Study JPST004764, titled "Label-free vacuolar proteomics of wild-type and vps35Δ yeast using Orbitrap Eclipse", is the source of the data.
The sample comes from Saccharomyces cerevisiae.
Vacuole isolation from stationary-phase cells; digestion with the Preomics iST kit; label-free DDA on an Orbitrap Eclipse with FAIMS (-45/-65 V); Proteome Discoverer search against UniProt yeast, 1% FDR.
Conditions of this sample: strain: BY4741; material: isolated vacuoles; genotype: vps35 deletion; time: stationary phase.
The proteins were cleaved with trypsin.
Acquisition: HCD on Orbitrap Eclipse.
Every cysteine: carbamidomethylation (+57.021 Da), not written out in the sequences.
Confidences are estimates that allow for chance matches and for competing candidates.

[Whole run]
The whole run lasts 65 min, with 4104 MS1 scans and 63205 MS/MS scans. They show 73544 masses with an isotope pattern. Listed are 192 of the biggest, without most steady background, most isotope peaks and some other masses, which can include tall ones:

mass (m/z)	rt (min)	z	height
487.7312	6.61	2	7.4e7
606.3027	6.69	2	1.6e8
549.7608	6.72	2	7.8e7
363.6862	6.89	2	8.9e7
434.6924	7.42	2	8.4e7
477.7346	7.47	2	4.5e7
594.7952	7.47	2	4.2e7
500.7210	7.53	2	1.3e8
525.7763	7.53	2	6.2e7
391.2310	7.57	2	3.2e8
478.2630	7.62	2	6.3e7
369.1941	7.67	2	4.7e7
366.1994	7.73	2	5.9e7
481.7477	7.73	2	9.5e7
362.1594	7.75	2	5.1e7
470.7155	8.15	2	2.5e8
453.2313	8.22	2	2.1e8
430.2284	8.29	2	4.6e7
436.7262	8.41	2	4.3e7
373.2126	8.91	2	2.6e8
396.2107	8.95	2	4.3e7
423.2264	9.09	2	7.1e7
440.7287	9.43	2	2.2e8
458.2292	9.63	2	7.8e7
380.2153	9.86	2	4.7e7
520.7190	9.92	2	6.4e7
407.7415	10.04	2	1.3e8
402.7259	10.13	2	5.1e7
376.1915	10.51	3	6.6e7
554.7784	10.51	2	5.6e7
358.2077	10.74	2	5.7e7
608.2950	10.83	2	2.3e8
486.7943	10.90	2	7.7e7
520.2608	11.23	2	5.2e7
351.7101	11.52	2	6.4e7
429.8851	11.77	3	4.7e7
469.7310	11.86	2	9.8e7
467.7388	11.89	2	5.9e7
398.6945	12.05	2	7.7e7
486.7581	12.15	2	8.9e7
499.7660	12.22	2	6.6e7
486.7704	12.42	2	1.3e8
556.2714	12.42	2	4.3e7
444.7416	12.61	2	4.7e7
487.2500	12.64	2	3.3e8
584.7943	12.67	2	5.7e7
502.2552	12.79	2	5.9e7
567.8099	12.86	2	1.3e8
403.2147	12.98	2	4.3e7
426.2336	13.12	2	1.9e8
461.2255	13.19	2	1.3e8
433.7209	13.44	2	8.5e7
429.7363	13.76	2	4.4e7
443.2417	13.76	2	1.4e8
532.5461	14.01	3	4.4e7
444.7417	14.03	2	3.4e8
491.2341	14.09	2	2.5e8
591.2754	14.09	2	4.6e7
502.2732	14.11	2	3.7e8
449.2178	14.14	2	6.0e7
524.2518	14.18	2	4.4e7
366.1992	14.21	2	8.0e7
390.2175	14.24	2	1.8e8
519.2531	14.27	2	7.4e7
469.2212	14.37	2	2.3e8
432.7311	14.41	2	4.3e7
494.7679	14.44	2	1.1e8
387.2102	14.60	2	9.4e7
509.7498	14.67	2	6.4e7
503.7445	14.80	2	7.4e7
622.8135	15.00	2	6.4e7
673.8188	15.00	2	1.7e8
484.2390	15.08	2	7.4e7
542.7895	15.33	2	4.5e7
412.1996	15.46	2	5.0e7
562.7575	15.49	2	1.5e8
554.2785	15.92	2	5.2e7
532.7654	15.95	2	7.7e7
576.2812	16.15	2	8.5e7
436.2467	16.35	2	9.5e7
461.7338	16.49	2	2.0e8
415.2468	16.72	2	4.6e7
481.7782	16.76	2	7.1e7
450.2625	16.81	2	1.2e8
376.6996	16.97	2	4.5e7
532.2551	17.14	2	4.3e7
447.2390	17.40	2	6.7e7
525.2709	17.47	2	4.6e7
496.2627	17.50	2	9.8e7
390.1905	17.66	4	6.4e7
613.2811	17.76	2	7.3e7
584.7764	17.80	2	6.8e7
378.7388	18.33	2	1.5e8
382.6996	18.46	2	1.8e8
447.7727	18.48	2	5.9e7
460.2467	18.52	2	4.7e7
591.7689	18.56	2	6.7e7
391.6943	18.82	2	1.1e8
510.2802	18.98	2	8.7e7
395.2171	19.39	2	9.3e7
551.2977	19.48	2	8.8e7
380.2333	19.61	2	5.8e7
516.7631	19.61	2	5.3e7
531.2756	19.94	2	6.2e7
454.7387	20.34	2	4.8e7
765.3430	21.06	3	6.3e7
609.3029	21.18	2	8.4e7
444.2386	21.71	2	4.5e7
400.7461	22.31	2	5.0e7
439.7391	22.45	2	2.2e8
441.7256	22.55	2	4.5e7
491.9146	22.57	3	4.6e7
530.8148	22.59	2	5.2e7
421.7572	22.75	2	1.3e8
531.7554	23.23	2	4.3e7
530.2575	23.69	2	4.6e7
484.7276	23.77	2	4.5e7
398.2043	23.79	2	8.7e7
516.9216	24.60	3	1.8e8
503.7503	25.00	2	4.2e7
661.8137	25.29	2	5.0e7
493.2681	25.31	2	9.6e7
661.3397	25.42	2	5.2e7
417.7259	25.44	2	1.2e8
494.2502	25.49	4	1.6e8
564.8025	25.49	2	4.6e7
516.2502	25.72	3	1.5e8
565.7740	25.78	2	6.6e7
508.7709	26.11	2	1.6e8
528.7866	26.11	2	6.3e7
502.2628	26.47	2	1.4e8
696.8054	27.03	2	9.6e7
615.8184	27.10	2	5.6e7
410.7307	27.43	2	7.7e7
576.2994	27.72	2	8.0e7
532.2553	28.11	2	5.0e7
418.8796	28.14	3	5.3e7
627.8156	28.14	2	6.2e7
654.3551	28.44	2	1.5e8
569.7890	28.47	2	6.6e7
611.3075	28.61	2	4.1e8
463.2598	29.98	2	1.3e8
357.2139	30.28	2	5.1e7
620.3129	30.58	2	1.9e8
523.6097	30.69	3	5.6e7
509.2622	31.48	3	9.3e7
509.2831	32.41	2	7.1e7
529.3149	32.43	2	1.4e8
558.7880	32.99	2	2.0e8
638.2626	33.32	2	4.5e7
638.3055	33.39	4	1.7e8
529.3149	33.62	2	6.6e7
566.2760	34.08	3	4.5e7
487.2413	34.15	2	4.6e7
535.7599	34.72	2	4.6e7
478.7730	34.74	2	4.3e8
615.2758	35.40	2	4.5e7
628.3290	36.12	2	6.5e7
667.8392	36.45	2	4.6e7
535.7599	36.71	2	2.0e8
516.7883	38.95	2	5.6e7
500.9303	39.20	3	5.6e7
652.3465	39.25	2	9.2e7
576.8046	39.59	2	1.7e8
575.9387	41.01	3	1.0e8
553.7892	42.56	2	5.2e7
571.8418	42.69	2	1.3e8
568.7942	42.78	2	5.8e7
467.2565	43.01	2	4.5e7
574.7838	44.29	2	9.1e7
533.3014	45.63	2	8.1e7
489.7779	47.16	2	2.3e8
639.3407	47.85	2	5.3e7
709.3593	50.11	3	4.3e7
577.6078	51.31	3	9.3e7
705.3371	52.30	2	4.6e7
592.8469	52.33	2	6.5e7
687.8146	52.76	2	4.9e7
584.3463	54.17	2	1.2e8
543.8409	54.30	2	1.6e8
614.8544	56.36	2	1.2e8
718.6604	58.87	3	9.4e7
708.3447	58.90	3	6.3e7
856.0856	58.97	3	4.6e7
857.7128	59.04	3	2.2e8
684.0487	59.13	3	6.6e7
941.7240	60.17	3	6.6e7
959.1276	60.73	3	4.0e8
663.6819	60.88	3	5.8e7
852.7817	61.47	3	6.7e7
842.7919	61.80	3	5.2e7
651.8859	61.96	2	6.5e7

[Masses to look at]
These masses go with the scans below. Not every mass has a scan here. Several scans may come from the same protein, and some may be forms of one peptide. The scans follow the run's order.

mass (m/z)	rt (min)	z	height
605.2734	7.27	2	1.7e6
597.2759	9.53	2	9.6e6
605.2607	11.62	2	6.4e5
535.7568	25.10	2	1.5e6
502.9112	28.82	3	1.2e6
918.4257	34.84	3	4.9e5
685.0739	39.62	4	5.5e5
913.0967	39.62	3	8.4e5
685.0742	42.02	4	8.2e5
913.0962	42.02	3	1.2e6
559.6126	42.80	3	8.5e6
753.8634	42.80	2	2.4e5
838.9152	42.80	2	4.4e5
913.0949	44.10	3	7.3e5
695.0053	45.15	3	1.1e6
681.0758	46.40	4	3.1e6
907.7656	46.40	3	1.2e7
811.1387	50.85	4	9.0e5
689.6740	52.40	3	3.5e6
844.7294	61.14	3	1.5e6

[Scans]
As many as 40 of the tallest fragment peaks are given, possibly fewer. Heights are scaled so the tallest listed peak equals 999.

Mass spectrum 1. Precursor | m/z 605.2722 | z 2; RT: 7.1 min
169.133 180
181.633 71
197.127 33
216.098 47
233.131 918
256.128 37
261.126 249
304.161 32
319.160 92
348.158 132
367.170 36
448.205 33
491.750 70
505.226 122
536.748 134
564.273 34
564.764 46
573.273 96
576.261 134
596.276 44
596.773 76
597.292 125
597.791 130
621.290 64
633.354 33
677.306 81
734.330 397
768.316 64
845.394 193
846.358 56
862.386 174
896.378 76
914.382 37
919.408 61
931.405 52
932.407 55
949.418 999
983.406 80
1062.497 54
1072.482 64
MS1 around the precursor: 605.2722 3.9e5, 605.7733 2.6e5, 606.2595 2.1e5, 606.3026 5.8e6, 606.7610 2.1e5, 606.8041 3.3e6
Leading candidate: M[+15.9949]ISQGTAGEGDK (99%)
Identified fragments: 197.13 = b2-CH4SO, 216.10 = int. SQ, 233.13 = a2, 261.13 = b2, 319.16 = y3, 348.16 = b3, 448.21 = y4, 505.23 = y5, 573.27 = p-CH4SO 2+, 576.26 = y6, 677.31 = y7, 734.33 = y8, 862.39 = y9, 931.41 = y10-H2O, 932.41 = y10-H2O 13C, 949.42 = y10, 1062.50 = y11

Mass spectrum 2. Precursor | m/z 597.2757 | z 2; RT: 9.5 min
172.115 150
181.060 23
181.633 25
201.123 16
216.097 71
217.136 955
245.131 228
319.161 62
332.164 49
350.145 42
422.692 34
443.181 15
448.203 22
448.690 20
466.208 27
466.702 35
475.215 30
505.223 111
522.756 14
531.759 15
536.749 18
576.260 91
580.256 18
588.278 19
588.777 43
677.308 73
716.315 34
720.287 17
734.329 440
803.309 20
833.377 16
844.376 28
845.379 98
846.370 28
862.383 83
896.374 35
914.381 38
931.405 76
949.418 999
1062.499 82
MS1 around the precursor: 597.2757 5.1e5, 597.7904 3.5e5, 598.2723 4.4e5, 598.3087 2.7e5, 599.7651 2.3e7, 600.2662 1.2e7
Against scan 1, the neutral mass is about 15.99 Da lighter. The peaks in common include that scan's y4, y5, y6, y7, y8, y9, y10 and y11. Moved by the same mass: scan 1's b2 to 245.13, b3 to 332.16.
Leading candidate: MISQGTAGEGDK (99%)
Identified fragments: 201.12 = int. IS, 216.10 = int. SQ, 217.14 = a2, 245.13 = b2, 319.16 = y3, 332.16 = b3, 422.69 = y9-H2O 2+, 448.20 = y4, 466.21 = y10-H2O 2+, 466.70 = y10-NH3 2+, 475.22 = y10 2+, 505.22 = y5, 531.76 = y11 2+, 576.26 = y6, 677.31 = y7, 716.32 = y8-H2O, 734.33 = y8, 844.38 = y9-H2O, 862.38 = y9, 931.41 = y10-H2O, 949.42 = y10, 1062.50 = y11

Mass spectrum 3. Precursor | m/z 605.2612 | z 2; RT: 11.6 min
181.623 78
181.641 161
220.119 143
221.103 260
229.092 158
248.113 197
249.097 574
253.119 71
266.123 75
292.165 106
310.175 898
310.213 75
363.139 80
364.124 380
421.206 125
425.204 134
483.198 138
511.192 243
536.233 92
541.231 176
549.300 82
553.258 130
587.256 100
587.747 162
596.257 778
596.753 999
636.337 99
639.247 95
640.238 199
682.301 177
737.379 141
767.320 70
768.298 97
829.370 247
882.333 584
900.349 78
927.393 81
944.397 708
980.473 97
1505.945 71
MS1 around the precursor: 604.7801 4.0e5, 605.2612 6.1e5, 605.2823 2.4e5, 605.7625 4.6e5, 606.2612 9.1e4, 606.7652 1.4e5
Leading candidate: QHDFEQDYK (99%)
Identified fragments: 248.11 = b2-H2O, 249.10 = b2-NH3, 266.12 = b2, 292.17 = y2-H2O, 310.18 = y2, 363.14 = b3-H2O, 364.12 = b3-NH3, 425.20 = y3, 511.19 = b4-NH3, 536.23 = y4-NH3, 541.23 = y8 2+, 553.26 = y4, 596.26 = p-H2O 2+, 596.75 = p-NH3 2+, 639.25 = b5-H2O, 640.24 = b5-NH3, 682.30 = y5, 768.30 = b6-NH3, 829.37 = y6, 882.33 = b7-H2O, 900.35 = b7, 944.40 = y7

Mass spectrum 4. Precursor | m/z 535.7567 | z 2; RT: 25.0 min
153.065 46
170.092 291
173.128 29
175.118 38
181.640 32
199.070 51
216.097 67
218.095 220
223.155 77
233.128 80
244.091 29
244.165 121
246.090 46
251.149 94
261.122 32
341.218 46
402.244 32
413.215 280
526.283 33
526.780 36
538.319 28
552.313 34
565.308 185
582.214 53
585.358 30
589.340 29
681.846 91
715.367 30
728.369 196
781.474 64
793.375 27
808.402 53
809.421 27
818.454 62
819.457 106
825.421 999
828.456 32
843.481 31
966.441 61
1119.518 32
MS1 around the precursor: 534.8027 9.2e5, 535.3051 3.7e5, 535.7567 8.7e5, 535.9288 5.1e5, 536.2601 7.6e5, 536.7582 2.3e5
Leading candidate: NMPYYQVR (99%)
Identified fragments: 175.12 = y1, 218.10 = a2, 233.13 = int. PY-CO, 246.09 = b2, 261.12 = int. PY, 402.24 = y3, 413.22 = y6 2+, 565.31 = y4, 728.37 = y5, 808.40 = y6-NH3, 825.42 = y6

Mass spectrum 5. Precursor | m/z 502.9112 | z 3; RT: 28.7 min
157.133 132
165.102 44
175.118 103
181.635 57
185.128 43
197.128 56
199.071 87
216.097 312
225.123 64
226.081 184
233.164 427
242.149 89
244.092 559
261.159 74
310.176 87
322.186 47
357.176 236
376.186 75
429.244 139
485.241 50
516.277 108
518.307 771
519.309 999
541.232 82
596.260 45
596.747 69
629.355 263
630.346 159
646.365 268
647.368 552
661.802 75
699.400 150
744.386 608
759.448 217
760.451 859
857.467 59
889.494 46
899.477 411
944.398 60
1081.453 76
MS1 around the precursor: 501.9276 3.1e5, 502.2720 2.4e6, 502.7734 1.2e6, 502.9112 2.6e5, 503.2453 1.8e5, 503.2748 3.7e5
Compared with scan 3, this peptide measures about 297.20 Da heavier. The peaks in common include that scan's y2, y7 and y8 2+.
Leading candidate: ALLQHDFEQDYK (65%)
Identified fragments: 157.13 = a2, 185.13 = b2, 310.18 = y2, 541.23 = y8 2+, 596.26 = y9-H2O 2+, 596.75 = y9-NH3 2+, 661.80 = y10 2+, 944.40 = y7, 1081.45 = y8

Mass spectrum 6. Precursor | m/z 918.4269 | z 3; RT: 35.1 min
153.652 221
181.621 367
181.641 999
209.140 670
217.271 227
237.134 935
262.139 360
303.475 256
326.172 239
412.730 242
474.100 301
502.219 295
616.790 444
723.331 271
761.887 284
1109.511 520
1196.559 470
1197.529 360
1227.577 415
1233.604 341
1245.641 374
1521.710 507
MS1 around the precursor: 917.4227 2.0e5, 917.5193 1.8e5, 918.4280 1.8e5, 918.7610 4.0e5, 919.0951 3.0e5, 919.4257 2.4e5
Leading candidate: HVPLHDLDGTM[+15.9949]PDLSSESGQM[+15.9949]VIDK (60%)
Identified fragments: 209.14 = a2, 237.13 = b2, 262.14 = y2, 326.17 = int. PDL, 616.79 = b11 2+, 1109.51 = y10, 1521.71 = y14

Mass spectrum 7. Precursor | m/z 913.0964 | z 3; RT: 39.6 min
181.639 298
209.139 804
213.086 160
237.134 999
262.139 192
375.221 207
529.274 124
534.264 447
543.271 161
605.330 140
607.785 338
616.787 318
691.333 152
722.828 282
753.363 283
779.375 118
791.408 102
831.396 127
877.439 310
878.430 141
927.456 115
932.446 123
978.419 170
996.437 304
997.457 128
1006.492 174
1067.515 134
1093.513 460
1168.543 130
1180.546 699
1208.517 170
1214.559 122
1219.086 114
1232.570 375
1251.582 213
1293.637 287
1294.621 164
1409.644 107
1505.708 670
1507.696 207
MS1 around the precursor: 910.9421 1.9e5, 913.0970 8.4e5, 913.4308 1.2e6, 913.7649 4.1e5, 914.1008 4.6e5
Leading candidate: HVPLHDLDGTM[+15.9949]PDLSSESGQMVIDK (99%)
Identified fragments: 209.14 = a2, 213.09 = int. PD, 237.13 = b2, 262.14 = y2, 375.22 = y3, 534.26 = b10-H2O 2+, 543.27 = b10 2+, 605.33 = y5, 607.79 = b11-H2O 2+, 616.79 = b11 2+, 722.83 = b13 2+, 753.36 = y14 2+, 779.38 = b14 2+, 877.44 = y8, 927.46 = b8, 1006.49 = y9, 1067.52 = b10-H2O, 1093.51 = y10, 1180.55 = y11, 1214.56 = b11-H2O, 1232.57 = b11, 1293.64 = y12, 1505.71 = y14

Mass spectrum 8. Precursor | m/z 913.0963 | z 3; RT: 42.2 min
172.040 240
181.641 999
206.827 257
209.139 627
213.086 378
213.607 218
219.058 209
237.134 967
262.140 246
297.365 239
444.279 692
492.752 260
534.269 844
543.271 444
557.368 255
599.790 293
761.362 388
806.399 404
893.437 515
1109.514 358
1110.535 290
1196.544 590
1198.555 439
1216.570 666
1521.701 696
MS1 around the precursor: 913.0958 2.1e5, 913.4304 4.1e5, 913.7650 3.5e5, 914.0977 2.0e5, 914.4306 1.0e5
The same precursor as scan 7, but 3 min later. A modification may sit on another residue here, which would move the fragments between the two sites. The peaks in common include scan 7's b2, b10 2+ and y2.
Leading candidate: HVPLHDLDGTMPDLSSESGQM[+15.9949]VIDK (90%)
Identified fragments: 209.14 = a2, 213.09 = int. PD, 237.13 = b2, 262.14 = y2, 492.75 = b9 2+, 534.27 = b10-H2O 2+, 543.27 = b10 2+, 599.79 = b11-H2O 2+, 761.36 = y14 2+, 806.40 = y7, 893.44 = y8, 1109.51 = y10, 1196.54 = y11, 1198.56 = b11-H2O, 1216.57 = b11, 1521.70 = y14

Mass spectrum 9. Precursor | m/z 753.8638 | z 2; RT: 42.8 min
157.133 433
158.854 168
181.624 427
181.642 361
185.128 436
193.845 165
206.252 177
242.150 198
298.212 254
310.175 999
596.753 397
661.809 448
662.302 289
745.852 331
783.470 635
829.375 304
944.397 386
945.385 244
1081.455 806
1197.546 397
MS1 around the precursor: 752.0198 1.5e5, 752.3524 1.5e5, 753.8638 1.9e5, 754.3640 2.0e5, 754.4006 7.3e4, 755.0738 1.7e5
Compared with scan 3, this peptide measures about 297.21 Da heavier. Shared peaks include scan 3's y2, y6 and y7. Shifted by that mass: scan 3's b7 to 1197.55 (b10 here).
Leading candidate: ALLQHDFEQDYK (99%)
Identified fragments: 157.13 = a2, 185.13 = b2, 242.15 = int. LQ, 298.21 = b3, 310.18 = y2, 596.75 = y9-NH3 2+, 661.81 = y10 2+, 829.38 = y6, 944.40 = y7, 1081.46 = y8, 1197.55 = b10

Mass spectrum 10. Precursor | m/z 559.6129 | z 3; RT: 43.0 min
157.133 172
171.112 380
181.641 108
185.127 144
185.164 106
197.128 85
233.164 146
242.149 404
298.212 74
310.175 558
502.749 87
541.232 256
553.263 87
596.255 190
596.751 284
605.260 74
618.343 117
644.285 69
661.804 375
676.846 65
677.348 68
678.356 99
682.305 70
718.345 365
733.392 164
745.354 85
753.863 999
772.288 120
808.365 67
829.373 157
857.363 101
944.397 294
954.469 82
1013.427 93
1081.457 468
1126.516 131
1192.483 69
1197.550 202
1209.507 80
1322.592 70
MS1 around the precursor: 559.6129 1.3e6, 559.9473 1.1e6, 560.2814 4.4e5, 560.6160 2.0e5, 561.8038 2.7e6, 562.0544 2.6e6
Relative to scan 9, the neutral mass is about 170.10 Da heavier. The two peak together, so the shorter may have broken off the longer in the ion source. Recurring here: that scan's y2, y6, y7, y8 and y10 2+.
Leading candidate: GLALLQHDFEQDYK (99%)
Identified fragments: 157.13 = int. LA-CO, 171.11 = b2, 185.13 = int. LA, 242.15 = b3, 298.21 = int. LAL, 310.18 = y2, 541.23 = y8 2+, 553.26 = y4, 596.26 = y9-H2O 2+, 596.75 = y9-NH3 2+, 605.26 = y9 2+, 661.80 = y10 2+, 682.31 = y5, 718.35 = y11 2+, 745.35 = y12-NH3 2+, 753.86 = y12 2+, 829.37 = y6, 944.40 = y7, 1081.46 = y8, 1192.48 = y9-NH3, 1209.51 = y9, 1322.59 = y10

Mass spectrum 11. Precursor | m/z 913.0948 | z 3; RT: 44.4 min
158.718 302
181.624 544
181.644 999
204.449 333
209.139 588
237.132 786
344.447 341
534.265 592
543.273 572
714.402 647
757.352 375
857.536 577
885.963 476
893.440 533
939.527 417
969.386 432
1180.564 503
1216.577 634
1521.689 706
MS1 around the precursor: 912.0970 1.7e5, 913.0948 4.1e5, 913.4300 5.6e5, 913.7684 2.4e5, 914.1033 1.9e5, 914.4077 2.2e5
The same precursor as scan 8, but 2 min later. The peaks in common include scan 8's b2, b10 2+, b11, y8 and y14.
Leading candidate: HVPLHDLDGTMPDLSSESGQM[+15.9949]VIDK (60%)
Identified fragments: 209.14 = a2, 237.13 = b2, 534.27 = b10-H2O 2+, 543.27 = b10 2+, 893.44 = y8, 1216.58 = b11, 1521.69 = y14

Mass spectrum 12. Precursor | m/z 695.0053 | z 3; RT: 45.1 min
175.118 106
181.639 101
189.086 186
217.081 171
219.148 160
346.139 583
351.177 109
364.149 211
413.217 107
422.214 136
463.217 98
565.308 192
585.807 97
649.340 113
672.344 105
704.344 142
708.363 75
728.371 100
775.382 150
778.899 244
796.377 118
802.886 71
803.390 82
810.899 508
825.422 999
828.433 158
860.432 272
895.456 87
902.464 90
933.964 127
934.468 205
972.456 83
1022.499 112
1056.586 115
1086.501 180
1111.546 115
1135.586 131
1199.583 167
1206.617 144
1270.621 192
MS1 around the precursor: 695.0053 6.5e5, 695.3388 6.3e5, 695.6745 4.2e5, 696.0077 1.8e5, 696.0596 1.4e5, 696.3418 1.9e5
Relative to scan 4, the neutral mass is about 1012.50 Da heavier. Recurring here: scan 4's y1, y4, y5, y6 and y6 2+.
Leading candidate: DTFVAAAHALNM[+15.9949]PYYQVR (99%)
Identified fragments: 175.12 = y1, 189.09 = a2, 217.08 = b2, 346.14 = b3-H2O, 351.18 = int. AAAH, 364.15 = b3, 413.22 = y6 2+, 463.22 = b4, 565.31 = y4, 672.34 = y11-CH4SO 2+, 704.34 = y11 2+, 728.37 = y5, 775.38 = y13 2+, 778.90 = y14-CH4SO 2+, 810.90 = y14 2+, 825.42 = y6, 828.43 = y15-CH4SO 2+, 860.43 = y15 2+, 933.96 = y16 2+, 934.47 = y16 2+ 13C, 972.46 = y7, 1022.50 = y8-CH4SO, 1086.50 = y8, 1111.55 = b11, 1135.59 = y9-CH4SO, 1199.58 = y9, 1206.62 = y10-CH4SO, 1270.62 = y10

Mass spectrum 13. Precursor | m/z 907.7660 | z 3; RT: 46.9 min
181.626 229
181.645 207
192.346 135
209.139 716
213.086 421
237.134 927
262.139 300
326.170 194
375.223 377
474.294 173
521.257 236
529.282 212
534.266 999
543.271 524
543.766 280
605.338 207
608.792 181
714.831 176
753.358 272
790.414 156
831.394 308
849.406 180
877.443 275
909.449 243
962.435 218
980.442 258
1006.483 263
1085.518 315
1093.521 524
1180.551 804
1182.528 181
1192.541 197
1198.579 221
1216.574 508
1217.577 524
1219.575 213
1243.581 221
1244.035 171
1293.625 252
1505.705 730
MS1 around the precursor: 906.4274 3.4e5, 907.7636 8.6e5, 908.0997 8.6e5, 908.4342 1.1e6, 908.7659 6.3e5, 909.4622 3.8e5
Against scan 8, the neutral mass is about 15.99 Da lighter. Shared peaks include that scan's b2, b10 2+, b11 and y2. Moved by the same mass: scan 8's y7 to 790.41, y8 to 877.44, y10 to 1093.52, y11 to 1180.55, y14 to 1505.71.
Leading candidate: HVPLHDLDGTMPDLSSESGQMVIDK (99%)
Identified fragments: 209.14 = a2, 213.09 = int. PD, 237.13 = b2, 262.14 = y2, 326.17 = int. PDL, 375.22 = y3, 474.29 = y4, 534.27 = b10-H2O 2+, 543.27 = b10 2+, 605.34 = y5, 608.79 = b11 2+, 714.83 = b13 2+, 753.36 = y14 2+, 790.41 = y7, 849.41 = b16-H2O 2+, 877.44 = y8, 909.45 = b8-H2O, 1006.48 = y9, 1093.52 = y10, 1180.55 = y11, 1216.57 = b11, 1217.58 = b11 13C, 1293.63 = y12, 1505.71 = y14

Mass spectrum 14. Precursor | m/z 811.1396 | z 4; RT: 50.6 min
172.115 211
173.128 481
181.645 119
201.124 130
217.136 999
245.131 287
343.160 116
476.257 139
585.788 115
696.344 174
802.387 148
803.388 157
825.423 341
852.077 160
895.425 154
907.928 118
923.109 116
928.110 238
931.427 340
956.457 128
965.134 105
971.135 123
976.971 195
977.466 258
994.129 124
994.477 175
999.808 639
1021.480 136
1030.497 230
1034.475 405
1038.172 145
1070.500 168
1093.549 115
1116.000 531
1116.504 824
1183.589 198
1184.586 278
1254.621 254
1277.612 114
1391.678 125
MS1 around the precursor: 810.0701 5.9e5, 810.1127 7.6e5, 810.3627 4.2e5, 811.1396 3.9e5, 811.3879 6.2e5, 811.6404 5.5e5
Leading candidate: MISQGTAGEGDKDTFVAAAHALNMPYYQVR (90%)
Identified fragments: 217.14 = a2, 245.13 = b2, 696.34 = y11 2+, 825.42 = y6, 928.11 = y26 3+, 956.46 = y7, 994.48 = b20 2+, 999.81 = y28 3+, 1021.48 = b21-NH3 2+, 1070.50 = y8, 1183.59 = y9, 1184.59 = y9 13C, 1254.62 = y10, 1391.68 = y11
Looks chimeric with: YHGEVEIGCDGSVVEYYPGFR, charge 3, m/z 811.70; its peaks: 476.26 = y4, 802.39 = y6, 931.43 = y7, 1030.50 = y8

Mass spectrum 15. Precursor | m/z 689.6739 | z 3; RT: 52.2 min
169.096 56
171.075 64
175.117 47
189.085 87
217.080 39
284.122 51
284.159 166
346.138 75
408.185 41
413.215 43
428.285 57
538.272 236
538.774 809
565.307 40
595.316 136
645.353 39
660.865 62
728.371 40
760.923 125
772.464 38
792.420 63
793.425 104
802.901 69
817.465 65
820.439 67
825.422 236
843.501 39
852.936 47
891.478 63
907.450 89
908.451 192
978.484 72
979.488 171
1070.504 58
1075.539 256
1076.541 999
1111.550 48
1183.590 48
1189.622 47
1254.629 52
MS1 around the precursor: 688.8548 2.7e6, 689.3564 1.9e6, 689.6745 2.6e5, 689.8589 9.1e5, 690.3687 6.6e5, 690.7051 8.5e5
Against scan 12, the neutral mass is about 15.99 Da lighter. Shared peaks include that scan's b2, b11, y1, y4, y5, y6 and y6 2+. Shifted by that mass, divided by the ion's charge: scan 12's y8 to 1070.50, y9 to 1183.59, y10 to 1254.63, y14 2+ to 802.90.
Leading candidate: DTFVAAAHALNMPYYQVR (99%)
Identified fragments: 175.12 = y1, 189.09 = a2, 217.08 = b2, 346.14 = b3-H2O, 413.22 = y6 2+, 565.31 = y4, 728.37 = y5, 802.90 = y14 2+, 825.42 = y6, 979.49 = b10-H2O, 1070.50 = y8, 1111.55 = b11, 1183.59 = y9, 1254.63 = y10
Looks chimeric with: STLPADFEEVLR, charge 2, m/z 688.85; its peaks: 645.35 = y5, 792.42 = y6, 907.45 = y7, 978.48 = y8, 1075.54 = y9

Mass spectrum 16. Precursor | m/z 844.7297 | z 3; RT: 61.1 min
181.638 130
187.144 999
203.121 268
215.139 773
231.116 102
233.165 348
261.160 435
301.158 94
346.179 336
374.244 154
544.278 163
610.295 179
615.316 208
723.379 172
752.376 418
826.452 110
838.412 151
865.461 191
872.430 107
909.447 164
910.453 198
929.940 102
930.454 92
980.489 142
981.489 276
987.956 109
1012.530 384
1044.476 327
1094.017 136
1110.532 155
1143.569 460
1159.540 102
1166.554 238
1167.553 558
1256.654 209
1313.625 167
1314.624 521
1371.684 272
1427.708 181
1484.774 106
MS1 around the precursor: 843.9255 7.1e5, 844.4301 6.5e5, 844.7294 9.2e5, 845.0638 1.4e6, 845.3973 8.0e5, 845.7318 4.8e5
Leading candidate: TLMVNDDGSDLDIMFIHASFYK (99%)
Identified fragments: 187.14 = a2, 203.12 = int. MV-CO, 215.14 = b2, 231.12 = int. MV, 233.17 = int. FI-CO, 261.16 = int. FI, 346.18 = b3, 544.28 = y4, 615.32 = y5, 752.38 = y6, 865.46 = y7, 872.43 = y15 2+, 929.94 = y16 2+, 1012.53 = y8, 1044.48 = y18 2+, 1094.02 = y19 2+, 1143.57 = y9, 1159.54 = y20 2+, 1256.65 = y10, 1371.68 = y11, 1484.77 = y12

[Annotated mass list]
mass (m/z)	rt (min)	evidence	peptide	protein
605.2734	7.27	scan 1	M[+15.9949]ISQGTAGEGDK	MNN5
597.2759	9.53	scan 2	MISQGTAGEGDK	MNN5
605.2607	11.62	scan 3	QHDFEQDYK	MNN5
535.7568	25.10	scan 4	NMPYYQVR	MNN5
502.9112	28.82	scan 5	ALLQHDFEQDYK (uncertain)	MNN5, if the peptide is right
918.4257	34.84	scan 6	HVPLHDLDGTM[+15.9949]PDLSSESGQM[+15.9949]VIDK (uncertain)	MNN5, if the peptide is right
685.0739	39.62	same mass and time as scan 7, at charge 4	HVPLHDLDGTM[+15.9949]PDLSSESGQMVIDK	MNN5
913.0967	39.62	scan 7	HVPLHDLDGTM[+15.9949]PDLSSESGQMVIDK	MNN5
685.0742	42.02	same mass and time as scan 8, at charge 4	HVPLHDLDGTMPDLSSESGQM[+15.9949]VIDK	MNN5
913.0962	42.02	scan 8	HVPLHDLDGTMPDLSSESGQM[+15.9949]VIDK	MNN5
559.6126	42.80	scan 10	GLALLQHDFEQDYK	MNN5
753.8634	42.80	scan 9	ALLQHDFEQDYK	MNN5
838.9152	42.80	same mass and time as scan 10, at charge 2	GLALLQHDFEQDYK	MNN5
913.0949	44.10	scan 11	HVPLHDLDGTMPDLSSESGQM[+15.9949]VIDK (uncertain)	MNN5, if the peptide is right
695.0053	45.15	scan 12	DTFVAAAHALNM[+15.9949]PYYQVR	MNN5
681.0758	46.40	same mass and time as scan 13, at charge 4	HVPLHDLDGTMPDLSSESGQMVIDK	MNN5
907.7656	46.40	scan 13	HVPLHDLDGTMPDLSSESGQMVIDK	MNN5
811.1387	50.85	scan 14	MISQGTAGEGDKDTFVAAAHALNMPYYQVR	MNN5
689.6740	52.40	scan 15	DTFVAAAHALNMPYYQVR	MNN5
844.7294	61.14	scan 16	TLMVNDDGSDLDIMFIHASFYK	MNN5

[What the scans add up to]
- Scans 1, 2, 3, 4, 7, 8, 9, 10, 12, 13, 14, 15 and 16: 9 peptides of Alpha-1,2-mannosyltransferase MNN5 (MNN5, P46982). These scans cover residues 332-356, 380-409, 426-439 and 471-492 of its 586 residues. Scans 5, 6 and 11 may belong here too.